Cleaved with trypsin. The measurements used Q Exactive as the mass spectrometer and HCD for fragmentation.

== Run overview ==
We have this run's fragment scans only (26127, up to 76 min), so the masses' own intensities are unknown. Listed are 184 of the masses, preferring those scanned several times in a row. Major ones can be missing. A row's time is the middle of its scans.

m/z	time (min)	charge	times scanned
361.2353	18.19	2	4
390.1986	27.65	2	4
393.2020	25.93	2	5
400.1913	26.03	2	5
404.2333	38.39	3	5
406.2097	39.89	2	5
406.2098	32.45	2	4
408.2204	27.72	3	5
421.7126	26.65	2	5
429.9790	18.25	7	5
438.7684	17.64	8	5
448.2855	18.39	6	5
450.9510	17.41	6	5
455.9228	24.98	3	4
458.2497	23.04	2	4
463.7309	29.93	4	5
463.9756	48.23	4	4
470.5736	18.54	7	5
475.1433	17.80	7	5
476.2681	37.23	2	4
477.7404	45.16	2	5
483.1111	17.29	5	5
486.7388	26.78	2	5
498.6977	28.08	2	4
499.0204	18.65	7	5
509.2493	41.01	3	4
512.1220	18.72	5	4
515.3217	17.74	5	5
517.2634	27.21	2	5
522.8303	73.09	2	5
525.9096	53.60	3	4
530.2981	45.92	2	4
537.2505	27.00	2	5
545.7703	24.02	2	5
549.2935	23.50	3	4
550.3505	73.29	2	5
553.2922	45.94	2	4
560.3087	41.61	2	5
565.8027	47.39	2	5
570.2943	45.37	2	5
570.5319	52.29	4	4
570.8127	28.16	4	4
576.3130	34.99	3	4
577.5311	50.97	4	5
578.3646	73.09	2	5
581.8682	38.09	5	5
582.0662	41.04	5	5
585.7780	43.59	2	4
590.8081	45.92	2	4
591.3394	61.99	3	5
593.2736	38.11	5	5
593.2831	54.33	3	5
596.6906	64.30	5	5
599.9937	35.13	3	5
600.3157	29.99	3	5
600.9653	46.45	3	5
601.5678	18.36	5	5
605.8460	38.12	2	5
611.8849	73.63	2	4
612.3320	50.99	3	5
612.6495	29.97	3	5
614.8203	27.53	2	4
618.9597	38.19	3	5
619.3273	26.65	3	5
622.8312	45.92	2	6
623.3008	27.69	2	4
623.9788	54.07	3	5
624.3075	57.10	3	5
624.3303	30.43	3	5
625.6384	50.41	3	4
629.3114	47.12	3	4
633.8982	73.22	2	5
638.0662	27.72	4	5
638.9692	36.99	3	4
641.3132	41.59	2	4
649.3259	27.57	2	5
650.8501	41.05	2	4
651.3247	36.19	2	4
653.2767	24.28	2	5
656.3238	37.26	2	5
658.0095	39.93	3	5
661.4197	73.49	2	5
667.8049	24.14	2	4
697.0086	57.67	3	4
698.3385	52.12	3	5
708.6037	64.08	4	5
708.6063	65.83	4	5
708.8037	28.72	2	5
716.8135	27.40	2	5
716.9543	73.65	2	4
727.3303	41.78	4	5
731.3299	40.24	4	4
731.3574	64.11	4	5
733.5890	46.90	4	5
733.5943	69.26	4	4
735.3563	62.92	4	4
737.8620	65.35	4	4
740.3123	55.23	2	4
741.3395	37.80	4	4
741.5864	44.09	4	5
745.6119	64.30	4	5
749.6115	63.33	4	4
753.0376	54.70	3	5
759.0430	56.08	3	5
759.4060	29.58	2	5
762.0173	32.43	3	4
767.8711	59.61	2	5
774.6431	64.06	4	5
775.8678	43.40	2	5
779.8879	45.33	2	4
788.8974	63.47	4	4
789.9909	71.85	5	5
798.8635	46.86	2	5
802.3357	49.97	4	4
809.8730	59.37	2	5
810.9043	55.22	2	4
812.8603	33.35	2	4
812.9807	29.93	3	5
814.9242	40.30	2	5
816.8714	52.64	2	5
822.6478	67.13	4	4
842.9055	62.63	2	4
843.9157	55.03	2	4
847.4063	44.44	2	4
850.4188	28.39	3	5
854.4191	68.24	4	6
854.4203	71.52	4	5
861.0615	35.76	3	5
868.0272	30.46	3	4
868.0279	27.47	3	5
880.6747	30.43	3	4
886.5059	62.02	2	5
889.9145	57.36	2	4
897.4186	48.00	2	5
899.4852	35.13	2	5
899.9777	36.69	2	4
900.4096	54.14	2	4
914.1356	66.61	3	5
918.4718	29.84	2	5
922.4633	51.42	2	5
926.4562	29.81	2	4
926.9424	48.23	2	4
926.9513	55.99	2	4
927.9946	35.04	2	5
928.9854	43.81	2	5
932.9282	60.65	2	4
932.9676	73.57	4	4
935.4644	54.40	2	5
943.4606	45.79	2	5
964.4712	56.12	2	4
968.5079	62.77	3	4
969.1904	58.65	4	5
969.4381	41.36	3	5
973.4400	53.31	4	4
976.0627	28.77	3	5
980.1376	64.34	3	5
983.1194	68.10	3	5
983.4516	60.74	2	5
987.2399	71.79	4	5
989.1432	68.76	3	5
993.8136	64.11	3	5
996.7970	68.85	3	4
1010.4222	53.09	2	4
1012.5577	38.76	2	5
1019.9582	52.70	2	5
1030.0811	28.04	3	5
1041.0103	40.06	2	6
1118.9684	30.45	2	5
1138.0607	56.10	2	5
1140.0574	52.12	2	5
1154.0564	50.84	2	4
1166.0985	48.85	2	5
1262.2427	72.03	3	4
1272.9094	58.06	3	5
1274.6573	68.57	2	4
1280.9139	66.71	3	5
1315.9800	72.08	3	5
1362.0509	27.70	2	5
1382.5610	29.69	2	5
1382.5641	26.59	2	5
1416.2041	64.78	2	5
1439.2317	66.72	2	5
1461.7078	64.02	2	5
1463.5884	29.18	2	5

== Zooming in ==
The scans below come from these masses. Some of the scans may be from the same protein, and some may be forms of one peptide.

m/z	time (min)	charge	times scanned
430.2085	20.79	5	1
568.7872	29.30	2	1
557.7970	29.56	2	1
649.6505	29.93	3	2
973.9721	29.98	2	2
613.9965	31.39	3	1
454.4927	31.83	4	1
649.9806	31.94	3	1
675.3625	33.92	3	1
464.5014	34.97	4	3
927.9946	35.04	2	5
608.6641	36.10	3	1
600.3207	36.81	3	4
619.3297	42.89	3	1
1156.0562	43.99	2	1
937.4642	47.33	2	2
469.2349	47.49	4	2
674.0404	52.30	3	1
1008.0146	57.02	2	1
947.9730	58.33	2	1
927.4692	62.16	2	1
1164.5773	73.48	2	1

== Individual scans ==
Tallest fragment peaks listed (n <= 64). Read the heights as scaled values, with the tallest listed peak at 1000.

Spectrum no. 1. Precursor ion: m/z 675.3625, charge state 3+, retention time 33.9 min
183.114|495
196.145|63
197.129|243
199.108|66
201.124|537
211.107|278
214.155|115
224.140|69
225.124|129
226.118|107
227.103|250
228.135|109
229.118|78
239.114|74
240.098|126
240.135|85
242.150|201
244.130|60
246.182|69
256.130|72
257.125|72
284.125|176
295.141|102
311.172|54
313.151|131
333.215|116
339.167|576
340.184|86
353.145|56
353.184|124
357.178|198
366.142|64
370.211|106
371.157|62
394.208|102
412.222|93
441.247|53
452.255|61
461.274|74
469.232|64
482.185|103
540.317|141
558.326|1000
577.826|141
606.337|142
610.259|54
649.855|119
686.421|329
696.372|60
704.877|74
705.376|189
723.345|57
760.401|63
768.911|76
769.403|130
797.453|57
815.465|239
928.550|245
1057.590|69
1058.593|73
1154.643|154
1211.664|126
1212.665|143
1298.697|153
Assignment: EVQLQQSGPELEKPGASVK (prob. 99%)
Annotated peaks: 199.108: internal PE-CO | 201.124: a2 | 211.107: b2-H2O | 214.155: internal QL-CO | 226.118: internal PGA | 227.103: internal PE | 228.135: internal VQ | 229.118: b2 | 242.150: internal QL | 246.182: y2 | 257.125: internal QQ | 284.125: internal GPE | 313.151: internal PGAS | 333.215: y3 | 339.167: b3-H2O | 357.178: b3 | 370.211: internal QLQ | 371.157: internal SGPE | 412.222: internal EKPG | 452.255: b4-H2O | 461.274: y5 | 469.232: internal PELE | 540.317: y6-H2O | 558.326: y6 | 577.826: y11++ | 606.337: y12++ | 649.855: y13++ | 686.421: y7 | 704.877: y14-H2O++ | 705.376: y14-NH3++ | 768.911: y15-H2O++ | 769.403: y15-NH3++ | 797.453: y8-H2O | 815.465: y8 | 928.550: y9 | 1057.590: y10 | 1058.593: y10 iso1 | 1154.643: y11 | 1211.664: y12 | 1212.665: y12 iso1 | 1298.697: y13

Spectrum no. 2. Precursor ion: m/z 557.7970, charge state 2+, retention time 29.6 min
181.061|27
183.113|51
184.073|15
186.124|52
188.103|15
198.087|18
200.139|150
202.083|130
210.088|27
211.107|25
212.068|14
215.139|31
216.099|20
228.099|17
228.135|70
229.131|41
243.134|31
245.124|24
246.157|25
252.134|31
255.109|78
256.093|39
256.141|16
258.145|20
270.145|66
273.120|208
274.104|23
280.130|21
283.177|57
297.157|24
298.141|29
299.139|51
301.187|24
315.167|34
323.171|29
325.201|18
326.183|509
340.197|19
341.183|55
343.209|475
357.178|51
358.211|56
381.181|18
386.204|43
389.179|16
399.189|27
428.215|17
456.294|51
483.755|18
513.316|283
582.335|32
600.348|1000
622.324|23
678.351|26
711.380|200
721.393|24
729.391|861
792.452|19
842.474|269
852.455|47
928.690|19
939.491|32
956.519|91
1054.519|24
Assignment: ASNLESGIPAR (prob. 99%)
Annotated peaks: 184.073: internal SN-H2O | 200.139: internal NL-CO | 202.083: internal SN | 215.139: internal LE-CO | 228.135: internal NL | 229.131: y2-NH3 | 243.134: internal LE | 245.124: a3 | 246.157: y2 | 255.109: b3-H2O | 256.093: b3-NH3 | 258.145: internal SGI | 273.120: b3 | 274.104: internal ESG | 297.157: internal SNL-H2O | 315.167: internal SNL | 325.201: y3-H2O | 326.183: y3-NH3 | 343.209: y3 | 357.178: internal NLE | 358.211: a4 | 386.204: b4 | 456.294: y4 | 513.316: y5 | 582.335: y6-H2O | 600.348: y6 | 711.380: y7-H2O | 729.391: y7 | 842.474: y8 | 939.491: y9-NH3 | 956.519: y9

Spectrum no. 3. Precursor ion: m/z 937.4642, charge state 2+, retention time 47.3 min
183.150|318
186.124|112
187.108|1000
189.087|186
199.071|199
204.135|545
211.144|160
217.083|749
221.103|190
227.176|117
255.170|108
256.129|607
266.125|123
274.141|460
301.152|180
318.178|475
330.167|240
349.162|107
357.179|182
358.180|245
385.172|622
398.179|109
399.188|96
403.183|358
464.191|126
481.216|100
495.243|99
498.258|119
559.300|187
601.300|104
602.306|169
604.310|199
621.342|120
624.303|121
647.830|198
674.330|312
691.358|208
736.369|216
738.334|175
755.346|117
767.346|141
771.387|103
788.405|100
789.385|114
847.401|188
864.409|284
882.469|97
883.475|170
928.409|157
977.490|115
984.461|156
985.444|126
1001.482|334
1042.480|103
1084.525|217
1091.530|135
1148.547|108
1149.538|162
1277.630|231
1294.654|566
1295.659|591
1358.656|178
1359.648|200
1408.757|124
Assignment: SVSELPIM[+15.9949]HQDW[+3.9949]LNGK (prob. 85%)
Annotated peaks: 183.150: internal LP-CO | 186.124: y2-H2O | 187.108: b2 | 189.087: internal SE-CO | 199.071: internal SE-H2O | 204.135: y2 | 211.144: internal LP | 217.083: internal SE | 256.129: b3-H2O | 266.125: internal HQ | 274.141: b3 | 301.152: y3-NH3 | 318.178: y3 | 330.167: internal SEL | 358.180: internal PIM[+15.9949] | 385.172: b4-H2O | 403.183: b4 | 495.243: internal PIM[+15.9949]H | 498.258: b5-H2O | 604.310: y5-NH3 | 621.342: y5 | 736.369: y6 | 847.401: y7-NH3 | 984.461: y8-NH3 | 1001.482: y8 | 1084.525: y9-CH4SO | 1294.654: y11-CH4SO | 1295.659: y11-CH4SO iso1 | 1358.656: y11 | 1359.648: y11 iso1

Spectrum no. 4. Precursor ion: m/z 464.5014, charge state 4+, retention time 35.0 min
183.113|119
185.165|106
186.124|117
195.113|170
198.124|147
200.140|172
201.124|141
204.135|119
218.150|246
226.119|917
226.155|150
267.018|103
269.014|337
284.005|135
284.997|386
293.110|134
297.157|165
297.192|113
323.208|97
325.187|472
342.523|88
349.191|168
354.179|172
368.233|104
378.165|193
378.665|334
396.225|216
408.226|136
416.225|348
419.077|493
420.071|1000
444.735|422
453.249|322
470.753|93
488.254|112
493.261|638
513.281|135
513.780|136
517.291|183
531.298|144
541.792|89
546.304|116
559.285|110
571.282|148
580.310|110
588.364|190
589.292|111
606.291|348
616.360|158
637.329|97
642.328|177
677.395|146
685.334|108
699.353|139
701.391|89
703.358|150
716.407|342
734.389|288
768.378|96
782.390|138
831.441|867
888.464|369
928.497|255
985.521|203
Assignment: APQVYTIPPPK[+57.0215]EQMAK (prob. 40%) or [+57.0215]-APQVYTIPPPKEQMAK (prob. 20%)
Localization is not certain.
Annotated peaks for the first candidate: 200.140: y2-H2O | 201.124: y2-NH3 | 218.150: y2 | 297.157: b3 | 325.187: internal PQV | 349.191: y3 | 368.233: a4 | 396.225: b4 | 444.735: y7++ | 488.254: internal PQVY | 493.261: y8++ | 541.792: y9++ | 559.285: b5 | 606.291: y5 | 637.329: internal PPK[+57.0215]EQ | 642.328: b6-H2O | 734.389: internal PPPK[+57.0215]EQ | 768.378: internal PPK[+57.0215]EQM | 888.464: y7 | 985.521: y8

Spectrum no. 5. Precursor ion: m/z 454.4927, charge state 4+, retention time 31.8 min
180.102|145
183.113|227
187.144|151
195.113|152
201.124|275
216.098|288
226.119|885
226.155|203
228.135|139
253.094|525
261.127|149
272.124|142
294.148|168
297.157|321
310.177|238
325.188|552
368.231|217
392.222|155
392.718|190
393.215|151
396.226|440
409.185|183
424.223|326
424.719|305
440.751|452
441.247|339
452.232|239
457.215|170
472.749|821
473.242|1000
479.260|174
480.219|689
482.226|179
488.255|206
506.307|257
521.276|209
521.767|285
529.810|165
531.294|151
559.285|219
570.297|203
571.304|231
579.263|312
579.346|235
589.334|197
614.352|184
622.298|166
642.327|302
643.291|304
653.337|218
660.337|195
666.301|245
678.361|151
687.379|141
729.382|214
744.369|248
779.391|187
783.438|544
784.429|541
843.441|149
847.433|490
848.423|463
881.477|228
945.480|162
Assignment: APQVYTIPPPKEQM[+15.9949]AK as its M+1 isotope (prob. 55%) or APQVYTIPPPKEQ[+0.9840]M[+15.9949]AK (prob. 10%)
The 1 Da shift has two readings: isotope or deamidation.
Annotated peaks for the first candidate: 201.124: y2-NH3 | 297.157: b3 | 325.188: internal PQV | 368.231: a4 | 392.222: y7-CH4SO++ | 396.226: b4 | 424.223: y7++ | 440.751: y8-CH4SO++ | 472.749: y8++ | 488.255: internal PQVY | 521.276: y9++ | 531.294: a5 | 559.285: b5 | 642.327: b6-H2O | 660.337: b6 | 783.438: y7-CH4SO | 847.433: y7

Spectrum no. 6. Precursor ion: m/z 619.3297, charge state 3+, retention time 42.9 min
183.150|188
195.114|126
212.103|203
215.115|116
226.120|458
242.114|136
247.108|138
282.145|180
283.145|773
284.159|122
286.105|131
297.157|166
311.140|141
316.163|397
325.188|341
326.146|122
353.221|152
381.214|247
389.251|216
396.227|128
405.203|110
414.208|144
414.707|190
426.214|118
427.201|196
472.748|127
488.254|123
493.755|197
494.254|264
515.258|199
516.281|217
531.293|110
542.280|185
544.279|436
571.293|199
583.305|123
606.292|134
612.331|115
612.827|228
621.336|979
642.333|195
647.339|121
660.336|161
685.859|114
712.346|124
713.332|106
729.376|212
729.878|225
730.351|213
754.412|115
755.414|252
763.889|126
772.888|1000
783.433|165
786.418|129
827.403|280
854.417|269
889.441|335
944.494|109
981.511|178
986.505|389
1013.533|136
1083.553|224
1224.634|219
Assignment: APQVYTIPPPK[+58.0055]EQMAK (prob. 40%)
Annotated peaks: 297.157: b3 | 396.227: b4 | 493.755: y8++ | 542.280: y9++ | 606.292: y5 | 642.333: b6-H2O | 660.336: b6 | 755.414: b7-H2O | 889.441: y7 | 986.505: y8 | 1083.553: y9

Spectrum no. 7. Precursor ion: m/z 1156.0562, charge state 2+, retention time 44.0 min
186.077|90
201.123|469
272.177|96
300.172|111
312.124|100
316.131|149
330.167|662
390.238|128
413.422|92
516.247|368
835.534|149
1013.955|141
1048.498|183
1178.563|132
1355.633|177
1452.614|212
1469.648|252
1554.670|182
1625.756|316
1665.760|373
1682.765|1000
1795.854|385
Assignment: SLEWIGGIFPNNGD[+57.0215]TTYNQK (prob. 25%) or SLEWIGGIFPNNGDTTYNQK[+57.0215] (prob. 5%)
Localization is not certain.
Annotated peaks for the first candidate: 201.123: b2 | 272.177: internal WI-CO | 300.172: internal WI | 316.131: internal EW | 330.167: b3 | 516.247: b4 | 1625.756: y14 | 1665.760: y15-NH3 | 1682.765: y15 | 1795.854: y16

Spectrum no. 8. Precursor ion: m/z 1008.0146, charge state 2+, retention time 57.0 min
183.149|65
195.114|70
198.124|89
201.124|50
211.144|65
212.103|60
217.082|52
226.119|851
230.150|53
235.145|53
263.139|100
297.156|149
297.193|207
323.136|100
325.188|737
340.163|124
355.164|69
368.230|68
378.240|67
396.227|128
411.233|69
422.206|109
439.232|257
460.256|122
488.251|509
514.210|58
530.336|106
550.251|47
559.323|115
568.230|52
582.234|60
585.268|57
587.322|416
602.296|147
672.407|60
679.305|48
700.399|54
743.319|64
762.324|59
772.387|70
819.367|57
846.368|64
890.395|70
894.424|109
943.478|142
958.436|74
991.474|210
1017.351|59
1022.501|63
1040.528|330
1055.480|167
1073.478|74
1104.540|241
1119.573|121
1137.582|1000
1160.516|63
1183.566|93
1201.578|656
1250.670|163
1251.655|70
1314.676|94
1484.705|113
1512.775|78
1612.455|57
Assignment: [+43.0058]-APQVYVLPP[+15.9949]PEEEMTKK (prob. 20%) or [+43.0058]-APQVYVLPPPEEEM[+15.9949]TKK (prob. 10%)
Localization is not certain.
Annotated peaks for the first candidate: 212.103: b2 | 323.136: b3-NH3 | 325.188: internal PQV | 340.163: b3 | 411.233: a4 | 422.206: b4-NH3 | 439.232: b4 | 488.251: internal PQVY | 585.268: b5-NH3 | 587.322: internal PQVYV | 602.296: b5 | 894.424: y7 | 991.474: y8 | 1104.540: y9 | 1183.566: y10-H2O | 1201.578: y10 | 1314.676: y11

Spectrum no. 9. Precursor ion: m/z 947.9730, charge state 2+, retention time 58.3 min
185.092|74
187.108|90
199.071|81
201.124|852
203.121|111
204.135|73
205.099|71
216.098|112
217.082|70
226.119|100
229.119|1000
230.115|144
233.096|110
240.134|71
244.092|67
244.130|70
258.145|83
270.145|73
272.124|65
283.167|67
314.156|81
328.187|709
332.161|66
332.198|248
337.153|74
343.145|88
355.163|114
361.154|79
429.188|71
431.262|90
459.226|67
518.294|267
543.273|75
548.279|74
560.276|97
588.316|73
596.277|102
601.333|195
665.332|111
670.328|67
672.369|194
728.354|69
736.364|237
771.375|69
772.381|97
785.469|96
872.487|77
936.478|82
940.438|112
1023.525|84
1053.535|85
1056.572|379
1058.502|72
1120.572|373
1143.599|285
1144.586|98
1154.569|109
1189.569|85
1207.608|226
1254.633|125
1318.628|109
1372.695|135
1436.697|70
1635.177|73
Assignment: DIVMTQSPSSLAM[+15.9949]SVGQK (prob. 99%)
Annotated peaks: 185.092: internal SP | 187.108: internal SV | 201.124: a2 | 205.099: internal MT-CO | 216.098: internal QS | 226.119: internal SVG-H2O | 229.119: b2 | 230.115: internal TQ | 233.096: internal MT | 244.130: internal SVG | 258.145: y2-NH3 | 272.124: internal SPS | 328.187: b3 | 332.198: y3 | 343.145: internal MTQ-H2O | 361.154: internal MTQ | 431.262: y4 | 459.226: b4 | 518.294: y5 | 560.276: b5 | 601.333: y6-CH4SO | 665.332: y6 | 670.328: b6-H2O | 672.369: y7-CH4SO | 736.364: y7 | 872.487: y9-CH4SO | 936.478: y9 | 1023.525: y10 | 1056.572: y11-CH4SO | 1120.572: y11 | 1143.599: y12-CH4SO | 1189.569: y12-H2O | 1207.608: y12 | 1318.628: y13-NH3 | 1436.697: y14

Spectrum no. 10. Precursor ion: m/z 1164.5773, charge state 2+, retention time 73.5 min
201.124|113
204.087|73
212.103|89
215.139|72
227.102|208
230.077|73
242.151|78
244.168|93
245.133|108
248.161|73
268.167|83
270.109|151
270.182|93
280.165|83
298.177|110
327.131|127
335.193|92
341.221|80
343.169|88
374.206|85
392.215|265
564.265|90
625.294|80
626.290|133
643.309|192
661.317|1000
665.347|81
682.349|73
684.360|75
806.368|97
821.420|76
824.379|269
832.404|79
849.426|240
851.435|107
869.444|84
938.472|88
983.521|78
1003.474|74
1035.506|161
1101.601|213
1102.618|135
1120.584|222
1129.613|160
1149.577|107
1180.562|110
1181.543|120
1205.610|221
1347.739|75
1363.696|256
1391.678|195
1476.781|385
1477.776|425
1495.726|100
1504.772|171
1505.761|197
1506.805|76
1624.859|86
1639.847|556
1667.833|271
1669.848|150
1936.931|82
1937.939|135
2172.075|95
Assignment: [-17.0265]-QRPGQGLEWIGWIYPGDGSTK (prob. 99%)
Annotated peaks: 230.077: internal GDG | 248.161: y2 | 270.109: internal PGD | 327.131: internal PGDG | 335.193: y3 | 374.206: y4-H2O | 392.215: y4 | 564.265: y6 | 643.309: y7-H2O | 661.317: y7 | 806.368: y8-H2O | 824.379: y8 | 832.404: b8-NH3 | 849.426: b8 | 1035.506: b9 | 1180.562: y11 | 1205.610: b11 | 1363.696: a12 | 1391.678: b12 | 1476.781: a13 | 1477.776: a13 iso1 | 1504.772: b13 | 1639.847: a14 | 1667.833: b14 | 1936.931: b17 | 1937.939: b17 iso1

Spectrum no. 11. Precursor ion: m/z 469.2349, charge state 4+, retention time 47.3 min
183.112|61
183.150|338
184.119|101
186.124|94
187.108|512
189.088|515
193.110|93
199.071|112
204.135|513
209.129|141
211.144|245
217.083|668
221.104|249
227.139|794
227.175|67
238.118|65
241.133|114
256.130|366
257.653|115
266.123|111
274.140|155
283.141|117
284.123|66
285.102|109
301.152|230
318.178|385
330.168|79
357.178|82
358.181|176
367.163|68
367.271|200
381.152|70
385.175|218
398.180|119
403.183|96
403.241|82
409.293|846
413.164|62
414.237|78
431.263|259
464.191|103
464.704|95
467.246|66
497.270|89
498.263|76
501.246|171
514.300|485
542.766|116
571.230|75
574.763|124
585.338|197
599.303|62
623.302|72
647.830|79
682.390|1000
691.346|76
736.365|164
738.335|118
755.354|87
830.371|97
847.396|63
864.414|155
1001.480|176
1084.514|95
The same neutral mass as scan 3, at another charge and at about the same time. Shared peaks include that scan's b2, b3, b4, y2, y3, y6 and y8.
Assignment: SVSELPIM[+15.9949]HQDW[+3.9949]LNGK (prob. 85%)
Annotated peaks: 186.124: y2-H2O | 187.108: b2 | 204.135: y2 | 256.130: b3-H2O | 274.140: b3 | 301.152: y3-NH3 | 318.178: y3 | 330.168: internal SEL | 358.181: internal PIM[+15.9949] | 381.152: internal HQD | 385.175: b4-H2O | 403.183: b4 | 413.164: internal M[+15.9949]HQ | 414.237: y4-NH3 | 431.263: y4 | 501.246: y8++ | 542.766: y9-CH4SO++ | 571.230: internal HQDW[+3.9949] | 574.763: y9++ | 623.302: internal PIM[+15.9949]HQ | 736.365: y6 | 847.396: y7-NH3 | 1001.480: y8 | 1084.514: y9-CH4SO

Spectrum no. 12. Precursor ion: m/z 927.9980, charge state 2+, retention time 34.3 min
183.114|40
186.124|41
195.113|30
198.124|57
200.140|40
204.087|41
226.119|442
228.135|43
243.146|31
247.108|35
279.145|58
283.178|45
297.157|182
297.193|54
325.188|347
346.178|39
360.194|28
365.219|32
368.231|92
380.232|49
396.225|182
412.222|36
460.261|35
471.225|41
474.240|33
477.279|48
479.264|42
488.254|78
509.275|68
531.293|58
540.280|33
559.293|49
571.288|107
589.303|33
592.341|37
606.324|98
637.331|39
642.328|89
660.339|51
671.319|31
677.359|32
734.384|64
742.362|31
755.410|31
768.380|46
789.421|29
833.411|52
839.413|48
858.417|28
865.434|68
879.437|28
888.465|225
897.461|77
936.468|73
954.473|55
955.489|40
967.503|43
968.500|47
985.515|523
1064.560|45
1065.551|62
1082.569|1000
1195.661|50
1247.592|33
Assignment: APQVYTIPPPK[+57.0215]EQMAK (prob. 35%) or APQVYTIPPPKEQM[+57.0215]AK (prob. 30%) or APQVYTIPPPKE[+57.0215]QMAK (prob. 5%)
Localization is not certain.
Annotated peaks for the first candidate: 195.113: internal PP | 198.124: internal PQ-CO | 200.140: y2-H2O | 226.119: internal PQ | 228.135: internal QV | 279.145: b3-H2O | 283.178: internal PK[+57.0215] | 297.157: b3 | 325.188: internal PQV | 368.231: a4 | 380.232: internal PPK[+57.0215] | 396.225: b4 | 412.222: internal PK[+57.0215]E | 488.254: internal PQVY | 509.275: internal PPK[+57.0215]E | 531.293: a5 | 540.280: internal PK[+57.0215]EQ | 559.293: b5 | 589.303: internal PQVYT | 606.324: internal PPPK[+57.0215]E | 637.331: internal PPK[+57.0215]EQ | 642.328: b6-H2O | 660.339: b6 | 671.319: internal PK[+57.0215]EQM | 734.384: internal PPPK[+57.0215]EQ | 742.362: internal PK[+57.0215]EQMA | 755.410: b7-H2O | 888.465: y7 | 967.503: y8-H2O | 968.500: y8-NH3 | 985.515: y8 | 1065.551: y9-NH3 | 1082.569: y9 | 1195.661: y10

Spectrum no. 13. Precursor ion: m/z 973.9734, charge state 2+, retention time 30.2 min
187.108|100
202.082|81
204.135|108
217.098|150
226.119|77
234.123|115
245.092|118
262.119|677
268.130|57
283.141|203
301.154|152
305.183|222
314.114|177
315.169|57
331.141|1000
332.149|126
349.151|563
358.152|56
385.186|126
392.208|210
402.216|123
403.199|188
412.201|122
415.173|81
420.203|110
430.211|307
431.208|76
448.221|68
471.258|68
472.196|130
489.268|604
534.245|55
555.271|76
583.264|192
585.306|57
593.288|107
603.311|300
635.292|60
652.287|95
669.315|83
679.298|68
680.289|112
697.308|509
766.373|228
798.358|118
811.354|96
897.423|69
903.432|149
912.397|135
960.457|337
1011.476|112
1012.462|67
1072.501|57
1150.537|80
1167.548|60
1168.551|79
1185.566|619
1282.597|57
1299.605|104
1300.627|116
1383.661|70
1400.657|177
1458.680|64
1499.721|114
Assignment: FNSVVTNPQGHYNPSTGK (prob. 99%)
Annotated peaks: 187.108: y2-NH3 | 202.082: internal NS | 204.135: y2 | 226.119: internal PQ | 234.123: a2 | 245.092: b2-NH3 | 262.119: b2 | 283.141: internal PQG | 305.183: y3 | 315.169: internal VTN | 331.141: b3-H2O | 349.151: b3 | 358.152: internal GHY | 415.173: internal HYN | 430.211: b4-H2O | 448.221: b4 | 471.258: y5-H2O | 472.196: internal GHYN | 489.268: y5 | 583.264: internal PQGHY | 585.306: y6-H2O | 593.288: y11++ | 603.311: y6 | 697.308: internal PQGHYN | 766.373: y7 | 903.432: y8 | 960.457: y9 | 1167.548: y11-H2O | 1168.551: y11-NH3 | 1185.566: y11 | 1299.605: y12 | 1400.657: y13 | 1458.680: b13 | 1499.721: y14

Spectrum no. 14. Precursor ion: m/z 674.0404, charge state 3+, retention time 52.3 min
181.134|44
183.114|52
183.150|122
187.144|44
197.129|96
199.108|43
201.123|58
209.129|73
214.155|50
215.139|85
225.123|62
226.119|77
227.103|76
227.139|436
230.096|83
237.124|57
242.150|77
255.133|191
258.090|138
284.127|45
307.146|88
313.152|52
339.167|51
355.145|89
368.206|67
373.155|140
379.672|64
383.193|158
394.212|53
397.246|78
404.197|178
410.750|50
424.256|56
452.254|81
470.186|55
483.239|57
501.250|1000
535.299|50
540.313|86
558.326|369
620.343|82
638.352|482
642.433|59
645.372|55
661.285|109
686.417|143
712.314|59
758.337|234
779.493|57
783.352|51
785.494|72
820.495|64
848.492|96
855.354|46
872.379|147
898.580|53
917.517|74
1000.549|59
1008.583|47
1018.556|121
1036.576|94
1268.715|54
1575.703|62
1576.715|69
Assignment: [+26.0157]-EVQLQQSGPELVKPGASVK (prob. 40%)
Annotated peaks: 226.119: internal PGA | 227.139: a2 | 237.124: b2-H2O | 255.133: b2 | 284.127: internal GPE | 313.152: internal PGAS | 383.193: b3 | 540.313: y6-H2O | 558.326: y6 | 686.417: y7 | 785.494: y8 | 898.580: y9 | 1268.715: y13

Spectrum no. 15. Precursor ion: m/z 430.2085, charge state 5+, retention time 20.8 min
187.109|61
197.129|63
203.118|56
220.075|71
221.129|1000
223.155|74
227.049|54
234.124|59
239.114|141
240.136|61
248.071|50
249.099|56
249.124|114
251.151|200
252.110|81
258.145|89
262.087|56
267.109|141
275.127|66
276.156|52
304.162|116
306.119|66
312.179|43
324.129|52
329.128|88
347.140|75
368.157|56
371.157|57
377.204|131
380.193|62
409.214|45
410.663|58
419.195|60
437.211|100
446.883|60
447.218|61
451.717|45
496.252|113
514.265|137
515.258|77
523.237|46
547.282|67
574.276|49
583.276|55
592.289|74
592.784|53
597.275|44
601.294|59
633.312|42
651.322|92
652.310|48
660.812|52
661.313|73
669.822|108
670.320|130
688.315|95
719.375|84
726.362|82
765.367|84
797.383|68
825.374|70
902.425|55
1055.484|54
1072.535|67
Assignment: TFTC[+57.0215]SVLHEGLHNHHTEK (prob. 99%)
Annotated peaks: 187.109: internal SV | 220.075: internal C[+57.0215]S-CO | 221.129: a2 | 223.155: internal LH-CO | 239.114: internal HT | 248.071: internal C[+57.0215]S | 249.099: internal HE-H2O | 249.124: b2 | 251.151: internal LH | 252.110: internal HN | 258.145: y2-H2O | 262.087: internal TC[+57.0215] | 267.109: internal HE | 275.127: internal HH | 276.156: y2 | 306.119: internal HEG-H2O | 324.129: internal HEG | 329.128: internal C[+57.0215]SV-H2O | 347.140: internal C[+57.0215]SV | 368.157: internal HTE | 377.204: y3 | 380.193: internal LHE | 446.883: y11+++ | 447.218: y11+++ iso1 | 451.717: y7++ | 496.252: y4-H2O | 514.265: y4 | 592.289: y10-H2O++ | 592.784: y10-NH3++ | 601.294: y10++ | 633.312: y5-H2O | 651.322: y5 | 660.812: y11-H2O++ | 661.313: y11-NH3++ | 669.822: y11++ | 670.320: y11++ iso1 | 726.362: y12++ | 765.367: y6 | 902.425: y7 | 1072.535: y9

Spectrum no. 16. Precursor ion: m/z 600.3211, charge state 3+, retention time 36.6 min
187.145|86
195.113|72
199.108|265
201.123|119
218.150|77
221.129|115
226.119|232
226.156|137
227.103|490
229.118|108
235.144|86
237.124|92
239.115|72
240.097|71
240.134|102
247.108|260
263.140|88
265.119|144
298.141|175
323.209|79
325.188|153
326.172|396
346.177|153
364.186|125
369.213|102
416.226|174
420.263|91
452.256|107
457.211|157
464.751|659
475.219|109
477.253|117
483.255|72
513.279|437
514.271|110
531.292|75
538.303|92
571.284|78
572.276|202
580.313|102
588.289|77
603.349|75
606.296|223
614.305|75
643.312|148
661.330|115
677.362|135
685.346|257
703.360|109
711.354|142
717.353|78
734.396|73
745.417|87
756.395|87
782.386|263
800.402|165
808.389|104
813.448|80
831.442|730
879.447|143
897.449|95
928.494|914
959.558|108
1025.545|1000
Assignment: APQ[+0.9840]VYTIPPPKEQMAK (prob. 90%)
Annotated peaks: 195.113: internal PP | 199.108: internal PQ[+0.9840]-CO | 201.123: y2-NH3 | 218.150: y2 | 226.156: internal PK | 227.103: internal PQ[+0.9840] | 229.118: internal Q[+0.9840]V | 235.144: internal VY-CO | 237.124: internal YT-CO | 247.108: internal YT-H2O | 263.140: internal VY | 265.119: internal YT | 298.141: b3 | 323.209: internal PPK | 326.172: internal PQ[+0.9840]V | 346.177: internal VYT-H2O | 364.186: internal VYT | 416.226: y7++ | 420.263: internal PPPK | 452.256: internal PPKE | 464.751: y8++ | 477.253: y4 | 483.255: internal PKEQ | 513.279: y9++ | 580.313: internal PPKEQ | 588.289: y5-H2O | 606.296: y5 | 643.312: b6-H2O | 661.330: b6 | 677.362: internal PPPKEQ | 711.354: internal PPKEQM | 717.353: y6-NH3 | 734.396: y6 | 756.395: b7-H2O | 831.442: y7 | 928.494: y8 | 1025.545: y9

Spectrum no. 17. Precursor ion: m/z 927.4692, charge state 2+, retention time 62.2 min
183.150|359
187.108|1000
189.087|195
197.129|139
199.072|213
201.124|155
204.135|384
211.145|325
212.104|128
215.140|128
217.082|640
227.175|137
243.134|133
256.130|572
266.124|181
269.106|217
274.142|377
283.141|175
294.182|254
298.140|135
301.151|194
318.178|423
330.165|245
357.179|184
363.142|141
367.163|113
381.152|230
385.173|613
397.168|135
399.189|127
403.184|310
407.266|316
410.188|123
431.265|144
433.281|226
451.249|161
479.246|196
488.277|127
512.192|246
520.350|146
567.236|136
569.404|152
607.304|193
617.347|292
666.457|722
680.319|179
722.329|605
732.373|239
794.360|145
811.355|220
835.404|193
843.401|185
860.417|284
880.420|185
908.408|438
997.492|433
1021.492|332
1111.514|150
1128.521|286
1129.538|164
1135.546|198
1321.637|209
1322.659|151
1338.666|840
Relative to scan 11, the neutral mass is about 19.99 Da lighter. Shared peaks include scan 11's b2, b3, b4, y2, y3 and y4.
Assignment: SVSELPIMHQDWLNGK (prob. 99%)
Annotated peaks: 183.150: internal LP-CO | 187.108: b2 | 189.087: internal SE-CO | 199.072: internal SE-H2O | 204.135: y2 | 211.145: internal LP | 215.140: internal EL-CO | 217.082: internal SE | 243.134: internal EL | 256.130: b3-H2O | 266.124: internal HQ | 269.106: internal MH | 274.142: b3 | 301.151: y3-NH3 | 318.178: y3 | 330.165: internal SEL | 381.152: internal HQD | 385.173: b4-H2O | 397.168: internal MHQ | 403.184: b4 | 431.265: y4 | 479.246: internal PIMH | 512.192: internal MHQD | 567.236: internal HQDW | 607.304: internal PIMHQ | 617.347: y5 | 722.329: internal PIMHQD | 732.373: y6 | 843.401: y7-NH3 | 860.417: y7 | 997.492: y8 | 1111.514: y9-NH3 | 1128.521: y9 | 1321.637: y11-NH3 | 1338.666: y11

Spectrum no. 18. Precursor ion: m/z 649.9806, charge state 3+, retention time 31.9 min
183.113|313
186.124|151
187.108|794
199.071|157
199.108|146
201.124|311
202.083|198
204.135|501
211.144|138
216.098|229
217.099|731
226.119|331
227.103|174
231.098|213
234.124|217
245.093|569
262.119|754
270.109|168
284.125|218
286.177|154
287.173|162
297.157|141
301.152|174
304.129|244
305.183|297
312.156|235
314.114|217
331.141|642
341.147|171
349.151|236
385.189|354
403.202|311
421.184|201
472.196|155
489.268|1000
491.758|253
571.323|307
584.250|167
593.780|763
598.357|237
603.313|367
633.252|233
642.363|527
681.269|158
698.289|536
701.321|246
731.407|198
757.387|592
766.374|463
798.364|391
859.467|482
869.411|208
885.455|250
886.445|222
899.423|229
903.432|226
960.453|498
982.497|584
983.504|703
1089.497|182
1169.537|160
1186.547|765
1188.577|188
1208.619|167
Relative to scan 13, this peptide measures about 0.99 Da heavier. Shared peaks include scan 13's b3, y2, y3, y5, y6, y7, y8 and y9. Shifted by that mass, divided by the ion's charge: that scan's y11 to 1186.547, y11++ to 593.780.
Assignment: FNSVVTNPQ[+0.9840]GHYNPSTGK (prob. 99%)
Annotated peaks: 183.113: internal VT-H2O | 186.124: y2-H2O | 187.108: y2-NH3 | 199.108: internal PQ[+0.9840]-CO | 201.124: internal VT | 202.083: internal NS | 204.135: y2 | 216.098: internal TN | 227.103: internal PQ[+0.9840] | 234.124: a2 | 245.093: b2-NH3 | 262.119: b2 | 284.125: internal PQ[+0.9840]G | 286.177: internal SVV | 287.173: y3-H2O | 301.152: internal NSV | 305.183: y3 | 331.141: b3-H2O | 341.147: internal NPQ[+0.9840] | 349.151: b3 | 421.184: internal PQ[+0.9840]GH | 472.196: internal GHYN | 489.268: y5 | 584.250: internal PQ[+0.9840]GHY | 593.780: y11++ | 603.313: y6 | 698.289: internal PQ[+0.9840]GHYN | 701.321: y13++ | 766.374: y7 | 903.432: y8 | 960.453: y9 | 1089.497: y10 | 1169.537: y11-NH3 | 1186.547: y11

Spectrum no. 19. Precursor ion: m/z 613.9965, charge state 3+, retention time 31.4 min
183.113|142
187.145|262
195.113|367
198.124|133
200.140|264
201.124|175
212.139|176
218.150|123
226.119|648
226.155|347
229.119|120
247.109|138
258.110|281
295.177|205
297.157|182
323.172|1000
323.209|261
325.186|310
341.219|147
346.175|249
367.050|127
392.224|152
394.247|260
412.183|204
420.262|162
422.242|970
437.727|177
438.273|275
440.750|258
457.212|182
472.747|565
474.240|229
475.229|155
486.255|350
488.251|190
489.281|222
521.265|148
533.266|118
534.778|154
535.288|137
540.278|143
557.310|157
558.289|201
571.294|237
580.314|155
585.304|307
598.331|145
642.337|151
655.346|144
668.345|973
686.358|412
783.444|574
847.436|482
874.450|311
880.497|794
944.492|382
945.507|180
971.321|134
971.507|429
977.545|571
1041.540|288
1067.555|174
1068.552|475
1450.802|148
Assignment: [+26.0157]-APQVYTIPPPKEQM[+15.9949]AK (prob. 85%)
Annotated peaks: 195.113: b2 | 200.140: y2-H2O | 201.124: y2-NH3 | 218.150: y2 | 295.177: a3 | 323.172: b3 | 323.209: internal PPK | 325.186: internal PQV | 394.247: a4 | 420.262: internal PPPK | 422.242: b4 | 440.750: y8-CH4SO++ | 472.747: y8++ | 488.251: internal PQVY | 557.310: a5 | 558.289: y5-CH4SO | 580.314: internal PPKEQ | 585.304: b5 | 668.345: b6-H2O | 686.358: b6 | 847.436: y7 | 944.492: y8 | 977.545: y9-CH4SO | 1041.540: y9

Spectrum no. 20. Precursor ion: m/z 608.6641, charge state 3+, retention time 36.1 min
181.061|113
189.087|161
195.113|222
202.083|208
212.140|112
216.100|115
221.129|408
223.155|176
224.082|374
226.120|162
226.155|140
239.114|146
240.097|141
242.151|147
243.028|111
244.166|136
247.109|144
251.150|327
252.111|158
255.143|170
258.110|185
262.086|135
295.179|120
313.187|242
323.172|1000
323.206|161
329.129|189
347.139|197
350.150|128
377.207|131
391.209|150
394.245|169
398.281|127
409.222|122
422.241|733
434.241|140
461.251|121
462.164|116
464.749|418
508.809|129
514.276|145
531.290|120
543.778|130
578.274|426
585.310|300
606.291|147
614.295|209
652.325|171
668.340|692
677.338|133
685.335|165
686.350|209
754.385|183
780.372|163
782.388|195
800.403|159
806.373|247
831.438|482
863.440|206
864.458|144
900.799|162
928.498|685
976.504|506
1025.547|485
Relative to scan 19, the neutral mass is about 16.00 Da lighter. Recurring here: scan 19's b2, b3, b4, b5 and b6. Moved by the same mass, divided by the ion's charge: scan 19's y7 to 831.438, y8 to 928.498, y8++ to 464.749, y9 to 1025.547.
Assignment: [+26.0157]-APQVYTIPPPKEQMAK (prob. 90%)
Annotated peaks: 195.113: b2 | 226.120: internal PQ | 226.155: internal PK | 240.097: internal EQ-H2O | 258.110: internal EQ | 295.179: a3 | 323.172: b3 | 323.206: internal PPK | 394.245: a4 | 422.241: b4 | 464.749: y8++ | 585.310: b5 | 606.291: y5 | 614.295: internal PKEQM | 668.340: b6-H2O | 685.335: internal PKEQMA | 686.350: b6 | 831.438: y7 | 928.498: y8 | 976.504: b9-NH3 | 1025.547: y9

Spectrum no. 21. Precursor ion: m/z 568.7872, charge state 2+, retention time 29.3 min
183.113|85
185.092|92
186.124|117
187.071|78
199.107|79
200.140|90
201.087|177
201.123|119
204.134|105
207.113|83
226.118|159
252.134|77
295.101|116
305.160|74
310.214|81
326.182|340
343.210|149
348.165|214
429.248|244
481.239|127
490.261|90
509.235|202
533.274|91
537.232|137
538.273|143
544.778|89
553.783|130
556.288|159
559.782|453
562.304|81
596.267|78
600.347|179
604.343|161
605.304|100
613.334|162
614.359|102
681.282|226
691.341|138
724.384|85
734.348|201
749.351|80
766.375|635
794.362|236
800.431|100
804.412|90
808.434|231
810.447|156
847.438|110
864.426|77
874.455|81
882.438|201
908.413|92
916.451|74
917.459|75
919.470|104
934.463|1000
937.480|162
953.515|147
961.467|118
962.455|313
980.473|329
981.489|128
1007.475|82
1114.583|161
Assignment: ASNLESGIPAR with a sodium ion in place of a proton (+21.982 Da) (unlocalised) (prob. 90%)
Annotated peaks: 326.182: y3-NH3 | 343.210: y3 | 481.239: y9-NH3++ | 509.235: a5 | 533.274: y10++ | 537.232: b5 | 559.782: parent-H2O++ | 600.347: y6 | 681.282: b7 | 734.348: y7-NH3 | 766.375: a8 | 794.362: b8 | 847.438: y8-NH3 | 934.463: a10 | 961.467: y9-NH3 | 962.455: b10

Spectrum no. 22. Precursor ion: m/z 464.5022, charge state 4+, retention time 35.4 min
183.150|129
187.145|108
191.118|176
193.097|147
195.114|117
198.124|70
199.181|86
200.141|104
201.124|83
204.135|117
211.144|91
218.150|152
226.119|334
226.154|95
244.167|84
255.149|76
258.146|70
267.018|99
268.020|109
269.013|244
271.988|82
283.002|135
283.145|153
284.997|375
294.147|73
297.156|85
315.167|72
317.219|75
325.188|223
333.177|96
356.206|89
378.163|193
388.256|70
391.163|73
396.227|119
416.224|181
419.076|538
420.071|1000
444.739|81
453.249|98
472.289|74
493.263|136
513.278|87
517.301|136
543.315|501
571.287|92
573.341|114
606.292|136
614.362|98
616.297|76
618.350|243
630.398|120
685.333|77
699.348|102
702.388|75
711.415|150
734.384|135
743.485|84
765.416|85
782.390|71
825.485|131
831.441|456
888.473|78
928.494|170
Against scan 20, the neutral mass is about 31.01 Da heavier. The peaks in common include scan 20's y5, y7 and y8. Shifted by that mass: scan 20's b2 to 226.119, b4 to 453.249.
Assignment: [+57.0215]-APQVYTIPPPKEQMAK (prob. 60%)
Annotated peaks: 198.124: a2 | 200.141: y2-H2O | 201.124: y2-NH3 | 218.150: y2 | 226.119: b2 | 325.188: internal PQV | 416.224: y7++ | 453.249: b4 | 513.278: y9++ | 606.292: y5 | 685.333: internal PKEQMA | 699.348: b6-H2O | 702.388: internal PQVYTI | 734.384: y6 | 831.441: y7 | 928.494: y8

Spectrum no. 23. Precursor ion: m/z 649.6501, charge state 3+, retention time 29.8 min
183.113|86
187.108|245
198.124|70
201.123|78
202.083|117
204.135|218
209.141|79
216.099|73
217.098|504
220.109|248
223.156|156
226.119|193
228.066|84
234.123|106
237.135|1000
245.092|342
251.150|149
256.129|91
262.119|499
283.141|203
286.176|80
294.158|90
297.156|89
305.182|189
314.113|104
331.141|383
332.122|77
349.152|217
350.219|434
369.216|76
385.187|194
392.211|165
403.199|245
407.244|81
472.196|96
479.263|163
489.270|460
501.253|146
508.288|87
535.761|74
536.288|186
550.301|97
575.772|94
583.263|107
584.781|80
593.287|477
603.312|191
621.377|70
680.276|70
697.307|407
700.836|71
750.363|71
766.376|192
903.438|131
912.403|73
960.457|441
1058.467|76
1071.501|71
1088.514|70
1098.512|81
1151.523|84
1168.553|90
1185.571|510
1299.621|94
The same neutral mass as scan 13, at another charge and at about the same time. Shared peaks include that scan's y5, y6, y7, y8, y9, y11, y11++ and y12.
Assignment: FNSVVTNPQGHYNPSTGK (prob. 99%)
Annotated peaks: 183.113: internal VT-H2O | 187.108: y2-NH3 | 198.124: internal PQ-CO | 201.123: internal VT | 202.083: internal NS | 204.135: y2 | 216.099: internal TN | 226.119: internal PQ | 234.123: a2 | 245.092: b2-NH3 | 262.119: b2 | 283.141: internal PQG | 286.176: internal SVV | 305.182: y3 | 331.141: b3-H2O | 332.122: b3-NH3 | 349.152: b3 | 392.211: y4 | 472.196: internal GHYN | 489.270: y5 | 535.761: y10-H2O++ | 583.263: internal PQGHY | 584.781: y11-NH3++ | 593.287: y11++ | 603.312: y6 | 697.307: internal PQGHYN | 700.836: y13++ | 750.363: y14++ | 766.376: y7 | 903.438: y8 | 960.457: y9 | 1071.501: y10-NH3 | 1088.514: y10 | 1168.553: y11-NH3 | 1185.571: y11 | 1299.621: y12

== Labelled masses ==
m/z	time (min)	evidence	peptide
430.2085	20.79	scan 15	TFTC[+57.0215]SVLHEGLHNHHTEK
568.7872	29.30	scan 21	ASNLESGIPAR with a sodium ion in place of a proton (+21.982 Da) (unlocalised)
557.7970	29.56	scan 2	ASNLESGIPAR
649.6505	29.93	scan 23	FNSVVTNPQGHYNPSTGK
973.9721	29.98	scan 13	FNSVVTNPQGHYNPSTGK
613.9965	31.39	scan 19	[+26.0157]-APQVYTIPPPKEQM[+15.9949]AK
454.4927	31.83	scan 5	APQVYTIPPPKEQM[+15.9949]AK as its M+1 isotope (uncertain)
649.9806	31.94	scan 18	FNSVVTNPQ[+0.9840]GHYNPSTGK
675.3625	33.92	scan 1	EVQLQQSGPELEKPGASVK
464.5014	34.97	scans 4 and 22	[+57.0215]-APQVYTIPPPKEQMAK (uncertain)
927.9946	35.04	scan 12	APQVYTIPPPK[+57.0215]EQMAK (only a guess)
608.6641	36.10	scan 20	[+26.0157]-APQVYTIPPPKEQMAK
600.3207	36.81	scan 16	APQ[+0.9840]VYTIPPPKEQMAK
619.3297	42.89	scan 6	APQVYTIPPPK[+58.0055]EQMAK (only a guess)
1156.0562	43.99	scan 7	SLEWIGGIFPNNGD[+57.0215]TTYNQK (only a guess)
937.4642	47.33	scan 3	SVSELPIM[+15.9949]HQDW[+3.9949]LNGK
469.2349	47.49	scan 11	SVSELPIM[+15.9949]HQDW[+3.9949]LNGK
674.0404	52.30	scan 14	[+26.0157]-EVQLQQSGPELVKPGASVK (only a guess)
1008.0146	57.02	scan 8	[+43.0058]-APQVYVLPP[+15.9949]PEEEMTKK (only a guess)
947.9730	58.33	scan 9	DIVMTQSPSSLAM[+15.9949]SVGQK
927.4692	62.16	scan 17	SVSELPIMHQDWLNGK
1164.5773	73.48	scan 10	[-17.0265]-QRPGQGLEWIGWIYPGDGSTK